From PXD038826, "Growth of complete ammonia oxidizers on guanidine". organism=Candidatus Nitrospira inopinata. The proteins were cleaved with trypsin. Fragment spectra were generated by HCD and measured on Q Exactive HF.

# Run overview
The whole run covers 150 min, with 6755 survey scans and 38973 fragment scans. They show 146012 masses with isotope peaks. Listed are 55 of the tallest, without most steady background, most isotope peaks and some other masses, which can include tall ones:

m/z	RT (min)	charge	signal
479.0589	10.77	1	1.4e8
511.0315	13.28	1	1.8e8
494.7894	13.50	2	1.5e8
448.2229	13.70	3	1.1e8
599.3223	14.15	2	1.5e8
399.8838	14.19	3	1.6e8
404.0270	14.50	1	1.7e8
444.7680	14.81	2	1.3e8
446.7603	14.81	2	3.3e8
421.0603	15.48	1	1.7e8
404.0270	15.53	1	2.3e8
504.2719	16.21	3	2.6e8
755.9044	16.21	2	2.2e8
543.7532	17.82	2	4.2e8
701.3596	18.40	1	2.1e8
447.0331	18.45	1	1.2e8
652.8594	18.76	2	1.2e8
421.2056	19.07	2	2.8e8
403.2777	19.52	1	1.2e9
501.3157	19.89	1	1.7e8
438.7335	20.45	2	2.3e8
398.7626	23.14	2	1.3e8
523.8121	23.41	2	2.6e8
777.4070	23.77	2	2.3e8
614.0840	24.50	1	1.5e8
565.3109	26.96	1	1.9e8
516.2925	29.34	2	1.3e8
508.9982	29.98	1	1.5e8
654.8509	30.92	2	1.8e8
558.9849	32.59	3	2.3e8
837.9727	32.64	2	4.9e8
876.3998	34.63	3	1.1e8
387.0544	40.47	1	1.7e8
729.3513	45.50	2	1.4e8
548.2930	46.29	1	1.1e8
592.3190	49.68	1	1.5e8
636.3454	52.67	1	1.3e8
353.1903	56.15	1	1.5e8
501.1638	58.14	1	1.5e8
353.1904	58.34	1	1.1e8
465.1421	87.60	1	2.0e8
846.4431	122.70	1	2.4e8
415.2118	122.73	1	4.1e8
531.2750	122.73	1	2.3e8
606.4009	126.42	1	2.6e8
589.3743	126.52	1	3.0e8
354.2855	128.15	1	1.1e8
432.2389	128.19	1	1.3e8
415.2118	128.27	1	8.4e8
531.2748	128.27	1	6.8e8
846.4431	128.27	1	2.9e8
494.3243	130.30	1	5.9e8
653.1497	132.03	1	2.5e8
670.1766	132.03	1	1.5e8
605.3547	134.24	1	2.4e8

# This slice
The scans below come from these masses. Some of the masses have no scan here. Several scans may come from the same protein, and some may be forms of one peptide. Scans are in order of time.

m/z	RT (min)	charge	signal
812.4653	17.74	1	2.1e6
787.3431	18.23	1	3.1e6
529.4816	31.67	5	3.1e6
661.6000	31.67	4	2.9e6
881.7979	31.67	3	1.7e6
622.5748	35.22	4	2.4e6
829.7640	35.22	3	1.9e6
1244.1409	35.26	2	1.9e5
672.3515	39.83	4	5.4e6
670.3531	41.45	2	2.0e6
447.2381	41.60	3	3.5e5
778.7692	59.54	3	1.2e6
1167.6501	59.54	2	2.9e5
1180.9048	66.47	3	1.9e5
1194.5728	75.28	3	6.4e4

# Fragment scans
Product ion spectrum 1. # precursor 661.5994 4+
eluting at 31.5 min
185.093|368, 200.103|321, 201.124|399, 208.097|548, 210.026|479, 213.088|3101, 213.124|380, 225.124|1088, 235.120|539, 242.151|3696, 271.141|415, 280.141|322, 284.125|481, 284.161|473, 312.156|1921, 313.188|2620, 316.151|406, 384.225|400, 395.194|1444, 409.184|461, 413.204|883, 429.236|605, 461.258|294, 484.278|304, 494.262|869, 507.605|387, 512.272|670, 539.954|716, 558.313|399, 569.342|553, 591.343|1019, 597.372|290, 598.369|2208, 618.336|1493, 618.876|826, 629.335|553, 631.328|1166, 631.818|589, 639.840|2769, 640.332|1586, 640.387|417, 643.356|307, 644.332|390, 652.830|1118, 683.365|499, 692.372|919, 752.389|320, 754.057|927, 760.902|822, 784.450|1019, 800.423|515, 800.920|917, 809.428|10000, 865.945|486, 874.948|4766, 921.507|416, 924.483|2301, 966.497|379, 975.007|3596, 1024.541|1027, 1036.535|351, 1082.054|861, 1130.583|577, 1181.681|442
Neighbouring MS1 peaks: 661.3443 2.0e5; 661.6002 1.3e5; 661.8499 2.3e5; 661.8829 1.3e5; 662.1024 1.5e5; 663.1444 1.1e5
Proposed peptide: LQAAPDVTVMPHSDTEAVIHTVRR
P(correct): 99%
From: Hemerythrin-like domain-containing protein (NITINOP_0167, A0A0S4KLA6, Candidatus Nitrospira)
Peaks accounted for: y14++ 809.428 | y15++ 874.948 | b2 242.151 | y17++ 975.007 | PD internal 213.088 | b3 313.188 | y16++ 924.483 | PDV internal 312.156 | b2-NH3 225.124 | y18++ 1024.541 | y10++ 591.343 | y20+++ 754.057 | y12++ 692.372 | y14-NH3++ 800.920 | PDVT internal 413.204 | y19++ 1082.054 | y13++ 760.902 | y14+++ 539.954 | PDVTV internal 512.272 | y20++ 1130.583 | PH internal 235.120 | y14-H2O++ 800.423 | y18+++ 683.365 | y15-H2O++ 865.945 | APD internal 284.125 | y10 1181.681 | QAA internal 271.141 | DVT internal 316.151 | b4 384.225 | VT internal 201.124 | y13+++ 507.605 | y17-NH3++ 966.497 | PD-CO internal 185.093 | QA internal 200.103 | y13-NH3++ 752.389

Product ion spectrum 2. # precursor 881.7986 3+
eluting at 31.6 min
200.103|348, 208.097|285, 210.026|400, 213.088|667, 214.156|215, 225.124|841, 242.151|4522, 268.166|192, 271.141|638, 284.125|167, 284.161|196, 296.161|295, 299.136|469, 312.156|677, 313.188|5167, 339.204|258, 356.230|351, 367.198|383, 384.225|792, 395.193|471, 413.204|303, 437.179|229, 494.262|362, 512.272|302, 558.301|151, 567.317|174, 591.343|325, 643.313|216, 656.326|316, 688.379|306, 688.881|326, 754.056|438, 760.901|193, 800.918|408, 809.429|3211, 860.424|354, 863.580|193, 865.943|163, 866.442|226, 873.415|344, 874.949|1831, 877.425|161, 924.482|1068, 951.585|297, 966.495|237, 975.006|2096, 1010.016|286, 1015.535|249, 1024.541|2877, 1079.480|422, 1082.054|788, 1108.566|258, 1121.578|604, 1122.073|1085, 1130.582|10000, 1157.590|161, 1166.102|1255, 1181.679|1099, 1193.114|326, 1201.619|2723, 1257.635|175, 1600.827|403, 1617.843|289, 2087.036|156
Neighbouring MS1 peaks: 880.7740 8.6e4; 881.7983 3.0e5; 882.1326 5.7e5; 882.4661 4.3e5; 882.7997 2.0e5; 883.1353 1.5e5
The same neutral mass as scan 1, in a different charge state and at about the same time. Recurring here: scan 1's y13++, y14++, y15++, y16++, y17++, y18++, y19++ and y20++.
Proposed peptide: LQAAPDVTVMPHSDTEAVIHTVRR
P(correct): 99%
From: Hemerythrin-like domain-containing protein (NITINOP_0167, A0A0S4KLA6, Candidatus Nitrospira)
Peaks accounted for: y20++ 1130.582 | b3 313.188 | b2 242.151 | y14++ 809.429 | y18++ 1024.541 | y22++ 1201.619 | y17++ 975.006 | y15++ 874.949 | y21++ 1166.102 | y10 1181.679 | y20-NH3++ 1122.073 | y16++ 924.482 | b2-NH3 225.124 | b4 384.225 | y19++ 1082.054 | PDV internal 312.156 | PD internal 213.088 | QAA internal 271.141 | y20-H2O++ 1121.578 | y14-NH3++ 800.918 | y14-NH3 1600.827 | b4-NH3 367.198 | a4 356.230 | QA internal 200.103 | b17-H2O++ 873.415 | y22-NH3++ 1193.114 | y10++ 591.343 | PDVT internal 413.204 | PDVTV internal 512.272 | y8 951.585 | b3-NH3 296.161 | y14 1617.843 | y18-H2O++ 1015.535 | y17-NH3++ 966.495 | PHSD internal 437.179 | y15-NH3++ 866.442 | PDVTVM internal 643.313 | a2 214.156 | y13++ 760.901 | APD internal 284.125 | y15-H2O++ 865.943 | y21-NH3++ 1157.590

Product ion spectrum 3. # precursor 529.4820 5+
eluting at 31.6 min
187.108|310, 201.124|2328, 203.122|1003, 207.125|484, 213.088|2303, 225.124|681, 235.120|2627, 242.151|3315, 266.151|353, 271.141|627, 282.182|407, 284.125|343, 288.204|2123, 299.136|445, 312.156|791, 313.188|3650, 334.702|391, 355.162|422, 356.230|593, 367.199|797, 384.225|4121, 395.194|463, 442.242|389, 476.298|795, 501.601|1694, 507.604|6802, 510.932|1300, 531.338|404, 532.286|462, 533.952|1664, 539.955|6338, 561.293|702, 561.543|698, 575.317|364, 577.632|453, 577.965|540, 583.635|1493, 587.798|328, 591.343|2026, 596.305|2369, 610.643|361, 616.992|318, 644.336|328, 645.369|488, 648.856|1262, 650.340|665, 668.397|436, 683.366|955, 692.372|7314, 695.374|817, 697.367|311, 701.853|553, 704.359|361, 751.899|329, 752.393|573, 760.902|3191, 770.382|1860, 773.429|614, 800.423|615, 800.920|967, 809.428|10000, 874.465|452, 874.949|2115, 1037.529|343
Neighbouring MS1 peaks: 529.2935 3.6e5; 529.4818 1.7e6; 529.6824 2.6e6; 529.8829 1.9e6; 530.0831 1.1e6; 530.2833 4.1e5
The same neutral mass as scan 2, at another charge and at about the same time. The peaks in common include scan 2's b2, b3, b4, y10++, y13++, y14++ and y15++.
Proposed peptide: LQAAPDVTVMPHSDTEAVIHTVRR
P(correct): 99%
From: Hemerythrin-like domain-containing protein (NITINOP_0167, A0A0S4KLA6, Candidatus Nitrospira)
Peaks accounted for: y14++ 809.428 | y12++ 692.372 | y13+++ 507.604 | y14+++ 539.955 | b4 384.225 | b3 313.188 | b2 242.151 | y13++ 760.902 | PH internal 235.120 | b6 596.305 | VT internal 201.124 | PD internal 213.088 | y15++ 874.949 | y10++ 591.343 | y15+++ 583.635 | y11++ 648.856 | y14-NH3++ 800.920 | y18+++ 683.366 | b7 695.374 | b4-NH3 367.199 | y8++ 476.298 | PDV internal 312.156 | b2-NH3 225.124 | y17+++ 650.340 | QAA internal 271.141 | y14-H2O++ 800.423 | a4 356.230 | y13-NH3++ 752.393 | PH-CO internal 207.125 | y5 668.397 | AAPD internal 355.162 | y4 531.338 | y5++ 334.702 | APD internal 284.125 | y13-H2O++ 751.899

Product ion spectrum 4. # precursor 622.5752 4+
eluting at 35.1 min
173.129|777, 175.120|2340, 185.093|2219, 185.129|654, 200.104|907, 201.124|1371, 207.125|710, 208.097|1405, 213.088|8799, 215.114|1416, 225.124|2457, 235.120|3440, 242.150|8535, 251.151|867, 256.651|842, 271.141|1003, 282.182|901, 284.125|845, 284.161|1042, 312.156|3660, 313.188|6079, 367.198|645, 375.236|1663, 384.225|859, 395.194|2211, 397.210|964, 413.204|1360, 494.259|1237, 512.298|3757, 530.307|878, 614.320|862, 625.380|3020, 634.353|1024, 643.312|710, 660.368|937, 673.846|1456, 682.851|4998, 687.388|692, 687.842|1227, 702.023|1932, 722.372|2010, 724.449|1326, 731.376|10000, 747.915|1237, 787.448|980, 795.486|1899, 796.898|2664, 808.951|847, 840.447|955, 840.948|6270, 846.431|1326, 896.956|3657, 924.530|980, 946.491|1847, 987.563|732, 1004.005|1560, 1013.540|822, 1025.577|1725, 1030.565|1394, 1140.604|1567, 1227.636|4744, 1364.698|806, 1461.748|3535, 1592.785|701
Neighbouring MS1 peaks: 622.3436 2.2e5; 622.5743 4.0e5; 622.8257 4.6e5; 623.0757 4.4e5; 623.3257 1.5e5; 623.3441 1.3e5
Against scan 1, this peptide measures about 156.10 Da lighter. Recurring here: scan 1's b2, b3 and b4. Shifted by that mass, divided by the ion's charge: that scan's y10 to 1025.577 (y9 here), y12++ to 614.320 (y11++ here), y13++ to 682.851 (y12++ here), y14++ to 731.376 (y13++ here), y15++ to 796.898 (y14++ here).
Proposed peptide: LQAAPDVTVMPHSDTEAVIHTVR
P(correct): 99%
From: Hemerythrin-like domain-containing protein (NITINOP_0167, A0A0S4KLA6, Candidatus Nitrospira)
Peaks accounted for: y13++ 731.376 | PD internal 213.088 | b2 242.150 | b3 313.188 | y12++ 682.851 | y11 1227.636 | y4 512.298 | PDV internal 312.156 | y16++ 896.956 | y13 1461.748 | PH internal 235.120 | y5 625.380 | y14++ 796.898 | b2-NH3 225.124 | y1 175.120 | PD-CO internal 185.093 | y13-H2O++ 722.372 | y19+++ 702.023 | y7 795.486 | y17++ 946.491 | y9 1025.577 | y3 375.236 | y10 1140.604 | y18++ 1004.005 | y12-H2O++ 673.846 | VT internal 201.124 | PDVT internal 413.204 | y6 724.449 | y15++ 846.431 | QAA internal 271.141 | y8 924.530 | QA internal 200.104 | IH internal 251.151 | y11++ 614.320 | b4 384.225 | APD internal 284.125 | y4++ 256.651 | y12 1364.698 | VT-CO internal 173.129 | PH-CO internal 207.125 | PDVTVM internal 643.312 | y14 1592.785 | b4-NH3 367.198

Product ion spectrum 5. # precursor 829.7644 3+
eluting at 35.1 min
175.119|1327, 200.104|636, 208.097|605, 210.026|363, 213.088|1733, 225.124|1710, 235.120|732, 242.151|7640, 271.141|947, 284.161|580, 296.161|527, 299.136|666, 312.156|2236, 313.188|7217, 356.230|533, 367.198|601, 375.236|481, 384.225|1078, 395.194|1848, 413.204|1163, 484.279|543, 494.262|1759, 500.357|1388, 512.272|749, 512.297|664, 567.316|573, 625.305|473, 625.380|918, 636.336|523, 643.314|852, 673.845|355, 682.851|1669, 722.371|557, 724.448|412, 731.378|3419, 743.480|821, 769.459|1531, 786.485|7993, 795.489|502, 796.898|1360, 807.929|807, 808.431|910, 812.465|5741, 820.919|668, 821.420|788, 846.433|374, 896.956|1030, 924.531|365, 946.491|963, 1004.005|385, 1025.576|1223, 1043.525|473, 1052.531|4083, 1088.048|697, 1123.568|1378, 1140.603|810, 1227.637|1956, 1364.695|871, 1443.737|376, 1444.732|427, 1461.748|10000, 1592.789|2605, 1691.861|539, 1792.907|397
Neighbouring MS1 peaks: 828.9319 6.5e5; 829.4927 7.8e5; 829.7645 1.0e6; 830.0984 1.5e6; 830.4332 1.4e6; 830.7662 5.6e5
The same neutral mass as scan 4, at another charge and at about the same time. Shared peaks include scan 4's y13, y13++, y14, y14++, y15++, y16++, y17++ and y18++.
Proposed peptide: LQAAPDVTVMPHSDTEAVIHTVR
P(correct): 99%
From: Hemerythrin-like domain-containing protein (NITINOP_0167, A0A0S4KLA6, Candidatus Nitrospira)
Peaks accounted for: y13 1461.748 | b2 242.151 | b3 313.188 | y19++ 1052.531 | y13++ 731.378 | y14 1592.789 | PDV internal 312.156 | y11 1227.637 | PD internal 213.088 | b2-NH3 225.124 | y12++ 682.851 | y14++ 796.898 | y1 175.119 | y9 1025.576 | PDVT internal 413.204 | b4 384.225 | y16++ 896.956 | y17++ 946.491 | QAA internal 271.141 | y5 625.380 | y12 1364.695 | PDVTVM internal 643.314 | y10 1140.603 | PDVTV internal 512.272 | PH internal 235.120 | y20++ 1088.048 | y4 512.297 | QA internal 200.104 | b4-NH3 367.198 | y13-H2O++ 722.371 | y15 1691.861 | a4 356.230 | b3-NH3 296.161 | y7 795.489 | y3 375.236 | y19-H2O++ 1043.525 | y13-NH3 1444.732 | y6 724.448 | y16 1792.907 | y18++ 1004.005 | y13-H2O 1443.737 | y15++ 846.433 | y8 924.531 | y12-H2O++ 673.845

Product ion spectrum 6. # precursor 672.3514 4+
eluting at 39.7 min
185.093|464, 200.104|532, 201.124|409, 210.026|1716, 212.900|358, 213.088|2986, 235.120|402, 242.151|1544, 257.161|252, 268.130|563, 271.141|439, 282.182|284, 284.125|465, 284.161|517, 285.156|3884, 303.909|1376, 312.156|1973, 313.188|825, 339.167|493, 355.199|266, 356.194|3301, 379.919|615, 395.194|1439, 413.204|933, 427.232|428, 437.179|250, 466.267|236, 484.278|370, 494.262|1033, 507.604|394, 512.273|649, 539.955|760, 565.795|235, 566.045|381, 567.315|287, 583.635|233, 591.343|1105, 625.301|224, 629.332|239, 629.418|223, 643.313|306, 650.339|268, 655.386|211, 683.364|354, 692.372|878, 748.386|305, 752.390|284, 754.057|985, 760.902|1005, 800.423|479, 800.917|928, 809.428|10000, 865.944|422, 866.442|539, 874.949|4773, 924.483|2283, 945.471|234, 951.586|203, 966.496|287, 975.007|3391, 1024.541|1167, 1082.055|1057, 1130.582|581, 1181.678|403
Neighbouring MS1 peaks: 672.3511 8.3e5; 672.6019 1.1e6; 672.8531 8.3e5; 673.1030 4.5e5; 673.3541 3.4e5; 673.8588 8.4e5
Against scan 2, the neutral mass is about 43.00 Da heavier. The peaks in common include scan 2's y13++, y14++, y15++, y16++, y17++, y18++, y19++ and y20++. Moved by the same mass: scan 2's b2 to 285.156, b3 to 356.194, b4 to 427.232.
Proposed peptide: (+43.01)-LQAAPDVTVMPHSDTEAVIHTVRR
P(correct): 75%
From: Hemerythrin-like domain-containing protein (NITINOP_0167, A0A0S4KLA6, Candidatus Nitrospira), if the peptide is right
Peaks accounted for: y14++ 809.428 | y15++ 874.949 | b2 285.156 | y17++ 975.007 | b3 356.194 | PD internal 213.088 | y16++ 924.483 | PDV internal 312.156 | y18++ 1024.541 | y10++ 591.343 | y19++ 1082.055 | y13++ 760.902 | y20+++ 754.057 | PDVT internal 413.204 | y14-NH3++ 800.917 | y12++ 692.372 | y14+++ 539.955 | PDVTV internal 512.273 | y20++ 1130.582 | b2-NH3 268.130 | y15-NH3++ 866.442 | QA internal 200.104 | b3-NH3 339.167 | y14-H2O++ 800.423 | APD internal 284.125 | PD-CO internal 185.093 | QAA internal 271.141 | b4 427.232 | y15-H2O++ 865.944 | VT internal 201.124 | y10 1181.678 | PH internal 235.120 | y13+++ 507.604 | y18+++ 683.364 | PDVTVM internal 643.313 | y17-NH3++ 966.496 | y13-NH3++ 752.390 | y17+++ 650.339 | a2 257.161 | PHSD internal 437.179 | y15+++ 583.635 | y8 951.586

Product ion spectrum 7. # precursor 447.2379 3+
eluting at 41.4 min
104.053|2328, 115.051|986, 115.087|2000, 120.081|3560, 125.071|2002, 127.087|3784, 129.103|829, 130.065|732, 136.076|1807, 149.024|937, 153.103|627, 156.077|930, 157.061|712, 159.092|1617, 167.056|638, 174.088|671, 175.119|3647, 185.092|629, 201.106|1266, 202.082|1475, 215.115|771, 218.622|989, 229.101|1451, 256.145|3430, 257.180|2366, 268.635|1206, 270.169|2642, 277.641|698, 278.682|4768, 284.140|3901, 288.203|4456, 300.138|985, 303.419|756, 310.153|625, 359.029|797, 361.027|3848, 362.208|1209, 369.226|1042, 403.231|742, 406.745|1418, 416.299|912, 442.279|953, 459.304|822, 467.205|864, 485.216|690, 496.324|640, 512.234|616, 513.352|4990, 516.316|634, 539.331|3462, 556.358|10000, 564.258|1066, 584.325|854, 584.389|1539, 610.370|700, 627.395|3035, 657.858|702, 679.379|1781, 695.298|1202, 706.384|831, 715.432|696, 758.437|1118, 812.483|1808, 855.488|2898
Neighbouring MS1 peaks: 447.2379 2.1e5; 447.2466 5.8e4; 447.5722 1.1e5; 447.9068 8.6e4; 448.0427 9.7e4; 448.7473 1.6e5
Proposed peptide: GGSPWPMAPK(+43.01)LR
P(correct): 90%
From: Hemerythrin-like domain-containing protein (NITINOP_0167, A0A0S4KLA6, Candidatus Nitrospira)
Peaks accounted for: y4 556.358 | y4++ 278.682 | y2 288.203 | PW internal 284.140 | y1 175.119 | y4-NH3 539.331 | PW-CO internal 256.145 | y5 627.395 | y7 855.488 | y4-NH3++ 270.169 | immonium M 104.053 | immonium W 159.092 | b3 202.082 | PM internal 229.101 | PM-CO internal 201.106 | b7-H2O 695.298 | y6 758.437 | b6-H2O 564.258 | b2 115.051 | PMA internal 300.138 | y3-NH3 442.279 | b5-H2O 467.205 | y3 459.304 | y5-NH3 610.370 | b5 485.216 | a3 174.088 | SP internal 185.092 | PWPM internal 512.234

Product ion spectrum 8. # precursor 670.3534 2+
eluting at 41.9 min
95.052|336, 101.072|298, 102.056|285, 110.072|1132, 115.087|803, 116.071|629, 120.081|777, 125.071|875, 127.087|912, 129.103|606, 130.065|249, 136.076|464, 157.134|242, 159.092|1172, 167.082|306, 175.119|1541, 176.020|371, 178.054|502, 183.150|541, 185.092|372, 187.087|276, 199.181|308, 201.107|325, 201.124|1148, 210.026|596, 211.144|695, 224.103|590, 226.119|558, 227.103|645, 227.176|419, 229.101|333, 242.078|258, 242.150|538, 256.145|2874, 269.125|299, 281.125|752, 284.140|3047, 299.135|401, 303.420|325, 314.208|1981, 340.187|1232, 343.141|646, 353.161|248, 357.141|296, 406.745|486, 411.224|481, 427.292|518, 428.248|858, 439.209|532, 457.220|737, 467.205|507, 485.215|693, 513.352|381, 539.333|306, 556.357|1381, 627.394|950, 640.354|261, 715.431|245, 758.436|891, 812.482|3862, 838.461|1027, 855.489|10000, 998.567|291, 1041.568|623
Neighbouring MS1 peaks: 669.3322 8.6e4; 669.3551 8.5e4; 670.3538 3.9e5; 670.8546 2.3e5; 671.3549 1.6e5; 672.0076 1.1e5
The same neutral mass as scan 7, at another charge and at about the same time. Recurring here: scan 7's b5, y1, y4, y5, y6 and y7.
Proposed peptide: GGSPWPMAPK(+43.01)LR
P(correct): 85%
From: Hemerythrin-like domain-containing protein (NITINOP_0167, A0A0S4KLA6, Candidatus Nitrospira)
Peaks accounted for: y7 855.489 | y1 175.119 | y4 556.357 | immonium W 159.092 | y7-NH3 838.461 | y5 627.394 | y6 758.436 | y7++ 428.248 | b4-H2O 281.125 | a5 457.220 | b5 485.215 | y8 1041.568 | b5-H2O 467.205 | b4 299.135 | y4-NH3 539.333

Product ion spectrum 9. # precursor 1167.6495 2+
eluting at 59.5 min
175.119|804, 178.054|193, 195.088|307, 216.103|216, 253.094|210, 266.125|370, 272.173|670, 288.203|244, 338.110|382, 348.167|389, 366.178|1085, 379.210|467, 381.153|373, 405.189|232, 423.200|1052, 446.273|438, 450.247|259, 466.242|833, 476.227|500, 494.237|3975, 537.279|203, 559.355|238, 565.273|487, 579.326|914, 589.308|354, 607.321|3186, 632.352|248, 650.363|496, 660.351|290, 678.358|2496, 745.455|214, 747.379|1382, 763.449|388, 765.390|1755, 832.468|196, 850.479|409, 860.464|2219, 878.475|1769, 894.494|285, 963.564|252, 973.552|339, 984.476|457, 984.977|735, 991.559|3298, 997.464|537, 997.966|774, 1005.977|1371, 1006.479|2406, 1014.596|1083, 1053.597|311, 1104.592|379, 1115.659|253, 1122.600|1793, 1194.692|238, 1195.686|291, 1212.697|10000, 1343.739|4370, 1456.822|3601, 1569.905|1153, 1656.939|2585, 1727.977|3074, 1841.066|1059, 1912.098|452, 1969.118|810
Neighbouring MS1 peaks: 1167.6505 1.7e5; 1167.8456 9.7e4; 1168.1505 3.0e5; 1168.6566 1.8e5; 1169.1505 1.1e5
Proposed peptide: LDHGAIASLLMPTPTASVIGTLR
P(correct): 99%
From: Hemerythrin-like domain-containing protein (NITINOP_0167, A0A0S4KLA6, Candidatus Nitrospira)
Peaks accounted for: y12 1212.697 | y13 1343.739 | b5 494.237 | y14 1456.822 | b10 991.559 | b6 607.321 | y17 1727.977 | y16 1656.939 | b7 678.358 | b9-H2O 860.464 | b11 1122.600 | b9 878.475 | b8 765.390 | b8-H2O 747.379 | y15 1569.905 | b3 366.178 | y10 1014.596 | y18 1841.066 | b4 423.200 | a6 579.326 | a5 466.242 | y20 1969.118 | y1 175.119 | b5-H2O 476.227 | a7 650.363 | HGAI internal 379.210 | y19 1912.098 | y4 446.273 | a9 850.479 | b3-H2O 348.167 | b11-H2O 1104.592 | DHGA internal 381.153 | HGA internal 266.125 | b6-H2O 589.308 | b10-H2O 973.552 | y21++ 1053.597 | HG internal 195.088 | y12-H2O iso1 1195.686 | b7-H2O 660.351 | a10 963.564 | y2 288.203 | y5 559.355 | y12-H2O 1194.692 | b4-H2O 405.189 | y7 745.455 | DH internal 253.094

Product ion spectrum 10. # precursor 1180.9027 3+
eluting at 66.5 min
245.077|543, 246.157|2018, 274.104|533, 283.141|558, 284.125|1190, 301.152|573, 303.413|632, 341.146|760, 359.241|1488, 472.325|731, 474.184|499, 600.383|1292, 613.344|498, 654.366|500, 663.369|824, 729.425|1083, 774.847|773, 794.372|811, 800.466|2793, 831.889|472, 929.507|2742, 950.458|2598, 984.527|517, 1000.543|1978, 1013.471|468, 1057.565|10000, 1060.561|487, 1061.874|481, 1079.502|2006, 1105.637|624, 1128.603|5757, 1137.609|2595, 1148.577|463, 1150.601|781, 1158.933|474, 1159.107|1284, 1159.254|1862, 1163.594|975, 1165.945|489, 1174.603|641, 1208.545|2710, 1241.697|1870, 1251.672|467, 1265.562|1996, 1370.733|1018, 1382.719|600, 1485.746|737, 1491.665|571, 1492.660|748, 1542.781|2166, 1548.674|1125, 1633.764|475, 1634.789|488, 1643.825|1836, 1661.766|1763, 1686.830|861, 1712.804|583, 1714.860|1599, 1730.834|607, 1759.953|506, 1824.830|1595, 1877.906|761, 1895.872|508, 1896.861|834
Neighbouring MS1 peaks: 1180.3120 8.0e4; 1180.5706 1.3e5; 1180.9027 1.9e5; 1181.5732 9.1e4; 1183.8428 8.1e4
Proposed peptide: DILAEHN(+0.98)GVEEGPEGLYATGDELAGAEAEQILAR as its M+2 isotope
P(correct): 90%
From: Hemerythrin-like domain-containing protein (NITINOP_0167, A0A0S4KLA6, Candidatus Nitrospira)
Peaks accounted for: y10 1057.565 | y11 1128.603 | y7 800.466 | y8 929.507 | b11 1208.545 | b9 950.458 | y15 1542.781 | y2 246.157 | b10 1079.502 | b12 1265.562 | y9 1000.543 | y12 1241.697 | y16 1643.825 | b16 1661.766 | y17 1714.860 | b17 1824.830 | y3 359.241 | y5 600.383 | EGP internal 284.125 | b15 1548.674 | y6 729.425 | y13 1370.733 | b18 iso1 1896.861 | b7 794.372 | b15++ 774.847 | GPEG internal 341.146 | b14 iso1 1492.660 | y14 1485.746 | y4 472.325 | b14 1491.665 | DE internal 245.077 | TGD internal 274.104 | b18 1895.872 | a16 1633.764

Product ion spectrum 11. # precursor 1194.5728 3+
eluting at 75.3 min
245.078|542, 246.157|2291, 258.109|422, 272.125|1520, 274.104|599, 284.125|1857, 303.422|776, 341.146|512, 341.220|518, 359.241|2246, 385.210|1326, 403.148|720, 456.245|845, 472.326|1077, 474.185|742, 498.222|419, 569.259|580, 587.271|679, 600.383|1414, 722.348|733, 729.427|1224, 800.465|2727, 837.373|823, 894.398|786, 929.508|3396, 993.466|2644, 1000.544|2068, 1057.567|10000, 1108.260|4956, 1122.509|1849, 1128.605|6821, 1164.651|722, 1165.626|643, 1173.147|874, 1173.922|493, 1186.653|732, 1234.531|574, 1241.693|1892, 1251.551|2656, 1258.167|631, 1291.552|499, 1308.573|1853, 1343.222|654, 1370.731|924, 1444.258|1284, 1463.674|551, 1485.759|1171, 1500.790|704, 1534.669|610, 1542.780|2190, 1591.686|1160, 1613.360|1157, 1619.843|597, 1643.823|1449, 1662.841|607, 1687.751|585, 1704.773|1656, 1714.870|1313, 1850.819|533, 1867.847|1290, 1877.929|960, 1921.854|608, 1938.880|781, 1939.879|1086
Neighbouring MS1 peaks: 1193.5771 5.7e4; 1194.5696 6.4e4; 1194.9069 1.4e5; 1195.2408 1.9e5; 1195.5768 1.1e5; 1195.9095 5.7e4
Proposed peptide: DILAE(+43.99)HNGVEEGPEGLYATGDELAGAEAEQILAR
P(correct): 80%
From: Hemerythrin-like domain-containing protein (NITINOP_0167, A0A0S4KLA6, Candidatus Nitrospira), if the peptide is right
Peaks accounted for: y10 1057.567 | y11 1128.605 | y8 929.508 | y7 800.465 | b11 1251.551 | b9 993.466 | y2 246.157 | y3 359.241 | y15 1542.780 | y9 1000.544 | y12 1241.693 | EGP internal 284.125 | b12 1308.573 | b10 1122.509 | b16 1704.773 | AEA internal 272.125 | y16 1643.823 | y5 600.383 | y17 1714.870 | b17 1867.847 | y6 729.427 | y14 1485.759 | b15 1591.686 | b18 iso1 1939.879 | y4 472.326 | y18 1877.929 | y13 1370.731 | b7 837.373 | b8 894.398 | b18 1938.880 | TGDE internal 403.148 | b14 1534.669 | b18-NH3 1921.854 | TGD internal 274.104 | b16-NH3 1687.751 | b11-NH3 1234.531 | AE(+43.99) internal 245.078 | b17-NH3 1850.819 | GPEG internal 341.146 | b12-NH3 1291.552 | EQ internal 258.109

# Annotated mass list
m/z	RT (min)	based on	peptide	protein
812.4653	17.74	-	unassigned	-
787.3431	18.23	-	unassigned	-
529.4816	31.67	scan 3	LQAAPDVTVMPHSDTEAVIHTVRR	Hemerythrin-like domain-containing protein (A0A0S4KLA6)
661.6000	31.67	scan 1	LQAAPDVTVMPHSDTEAVIHTVRR	Hemerythrin-like domain-containing protein (A0A0S4KLA6)
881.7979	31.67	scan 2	LQAAPDVTVMPHSDTEAVIHTVRR	Hemerythrin-like domain-containing protein (A0A0S4KLA6)
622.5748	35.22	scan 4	LQAAPDVTVMPHSDTEAVIHTVR	Hemerythrin-like domain-containing protein (A0A0S4KLA6)
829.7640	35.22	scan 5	LQAAPDVTVMPHSDTEAVIHTVR	Hemerythrin-like domain-containing protein (A0A0S4KLA6)
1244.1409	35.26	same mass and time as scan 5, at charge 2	LQAAPDVTVMPHSDTEAVIHTVR	Hemerythrin-like domain-containing protein (A0A0S4KLA6)
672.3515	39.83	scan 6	(+43.01)-LQAAPDVTVMPHSDTEAVIHTVRR (uncertain)	Hemerythrin-like domain-containing protein (A0A0S4KLA6), if the peptide is right
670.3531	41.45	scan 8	GGSPWPMAPK(+43.01)LR	Hemerythrin-like domain-containing protein (A0A0S4KLA6)
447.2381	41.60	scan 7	GGSPWPMAPK(+43.01)LR	Hemerythrin-like domain-containing protein (A0A0S4KLA6)
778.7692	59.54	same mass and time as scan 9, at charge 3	LDHGAIASLLMPTPTASVIGTLR	Hemerythrin-like domain-containing protein (A0A0S4KLA6)
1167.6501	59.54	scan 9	LDHGAIASLLMPTPTASVIGTLR	Hemerythrin-like domain-containing protein (A0A0S4KLA6)
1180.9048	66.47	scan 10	DILAEHN(+0.98)GVEEGPEGLYATGDELAGAEAEQILAR as its M+2 isotope	Hemerythrin-like domain-containing protein (A0A0S4KLA6)
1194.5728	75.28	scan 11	DILAE(+43.99)HNGVEEGPEGLYATGDELAGAEAEQILAR (uncertain)	Hemerythrin-like domain-containing protein (A0A0S4KLA6), if the peptide is right

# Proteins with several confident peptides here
- Scans 1, 2, 3, 4, 5, 7, 8, 9 and 10: 5 peptides of Hemerythrin-like domain-containing protein (NITINOP_0167, A0A0S4KLA6, Candidatus Nitrospira). These scans cover residues 69-161 of its 172 residues. Scans 6 and 11 may belong here too.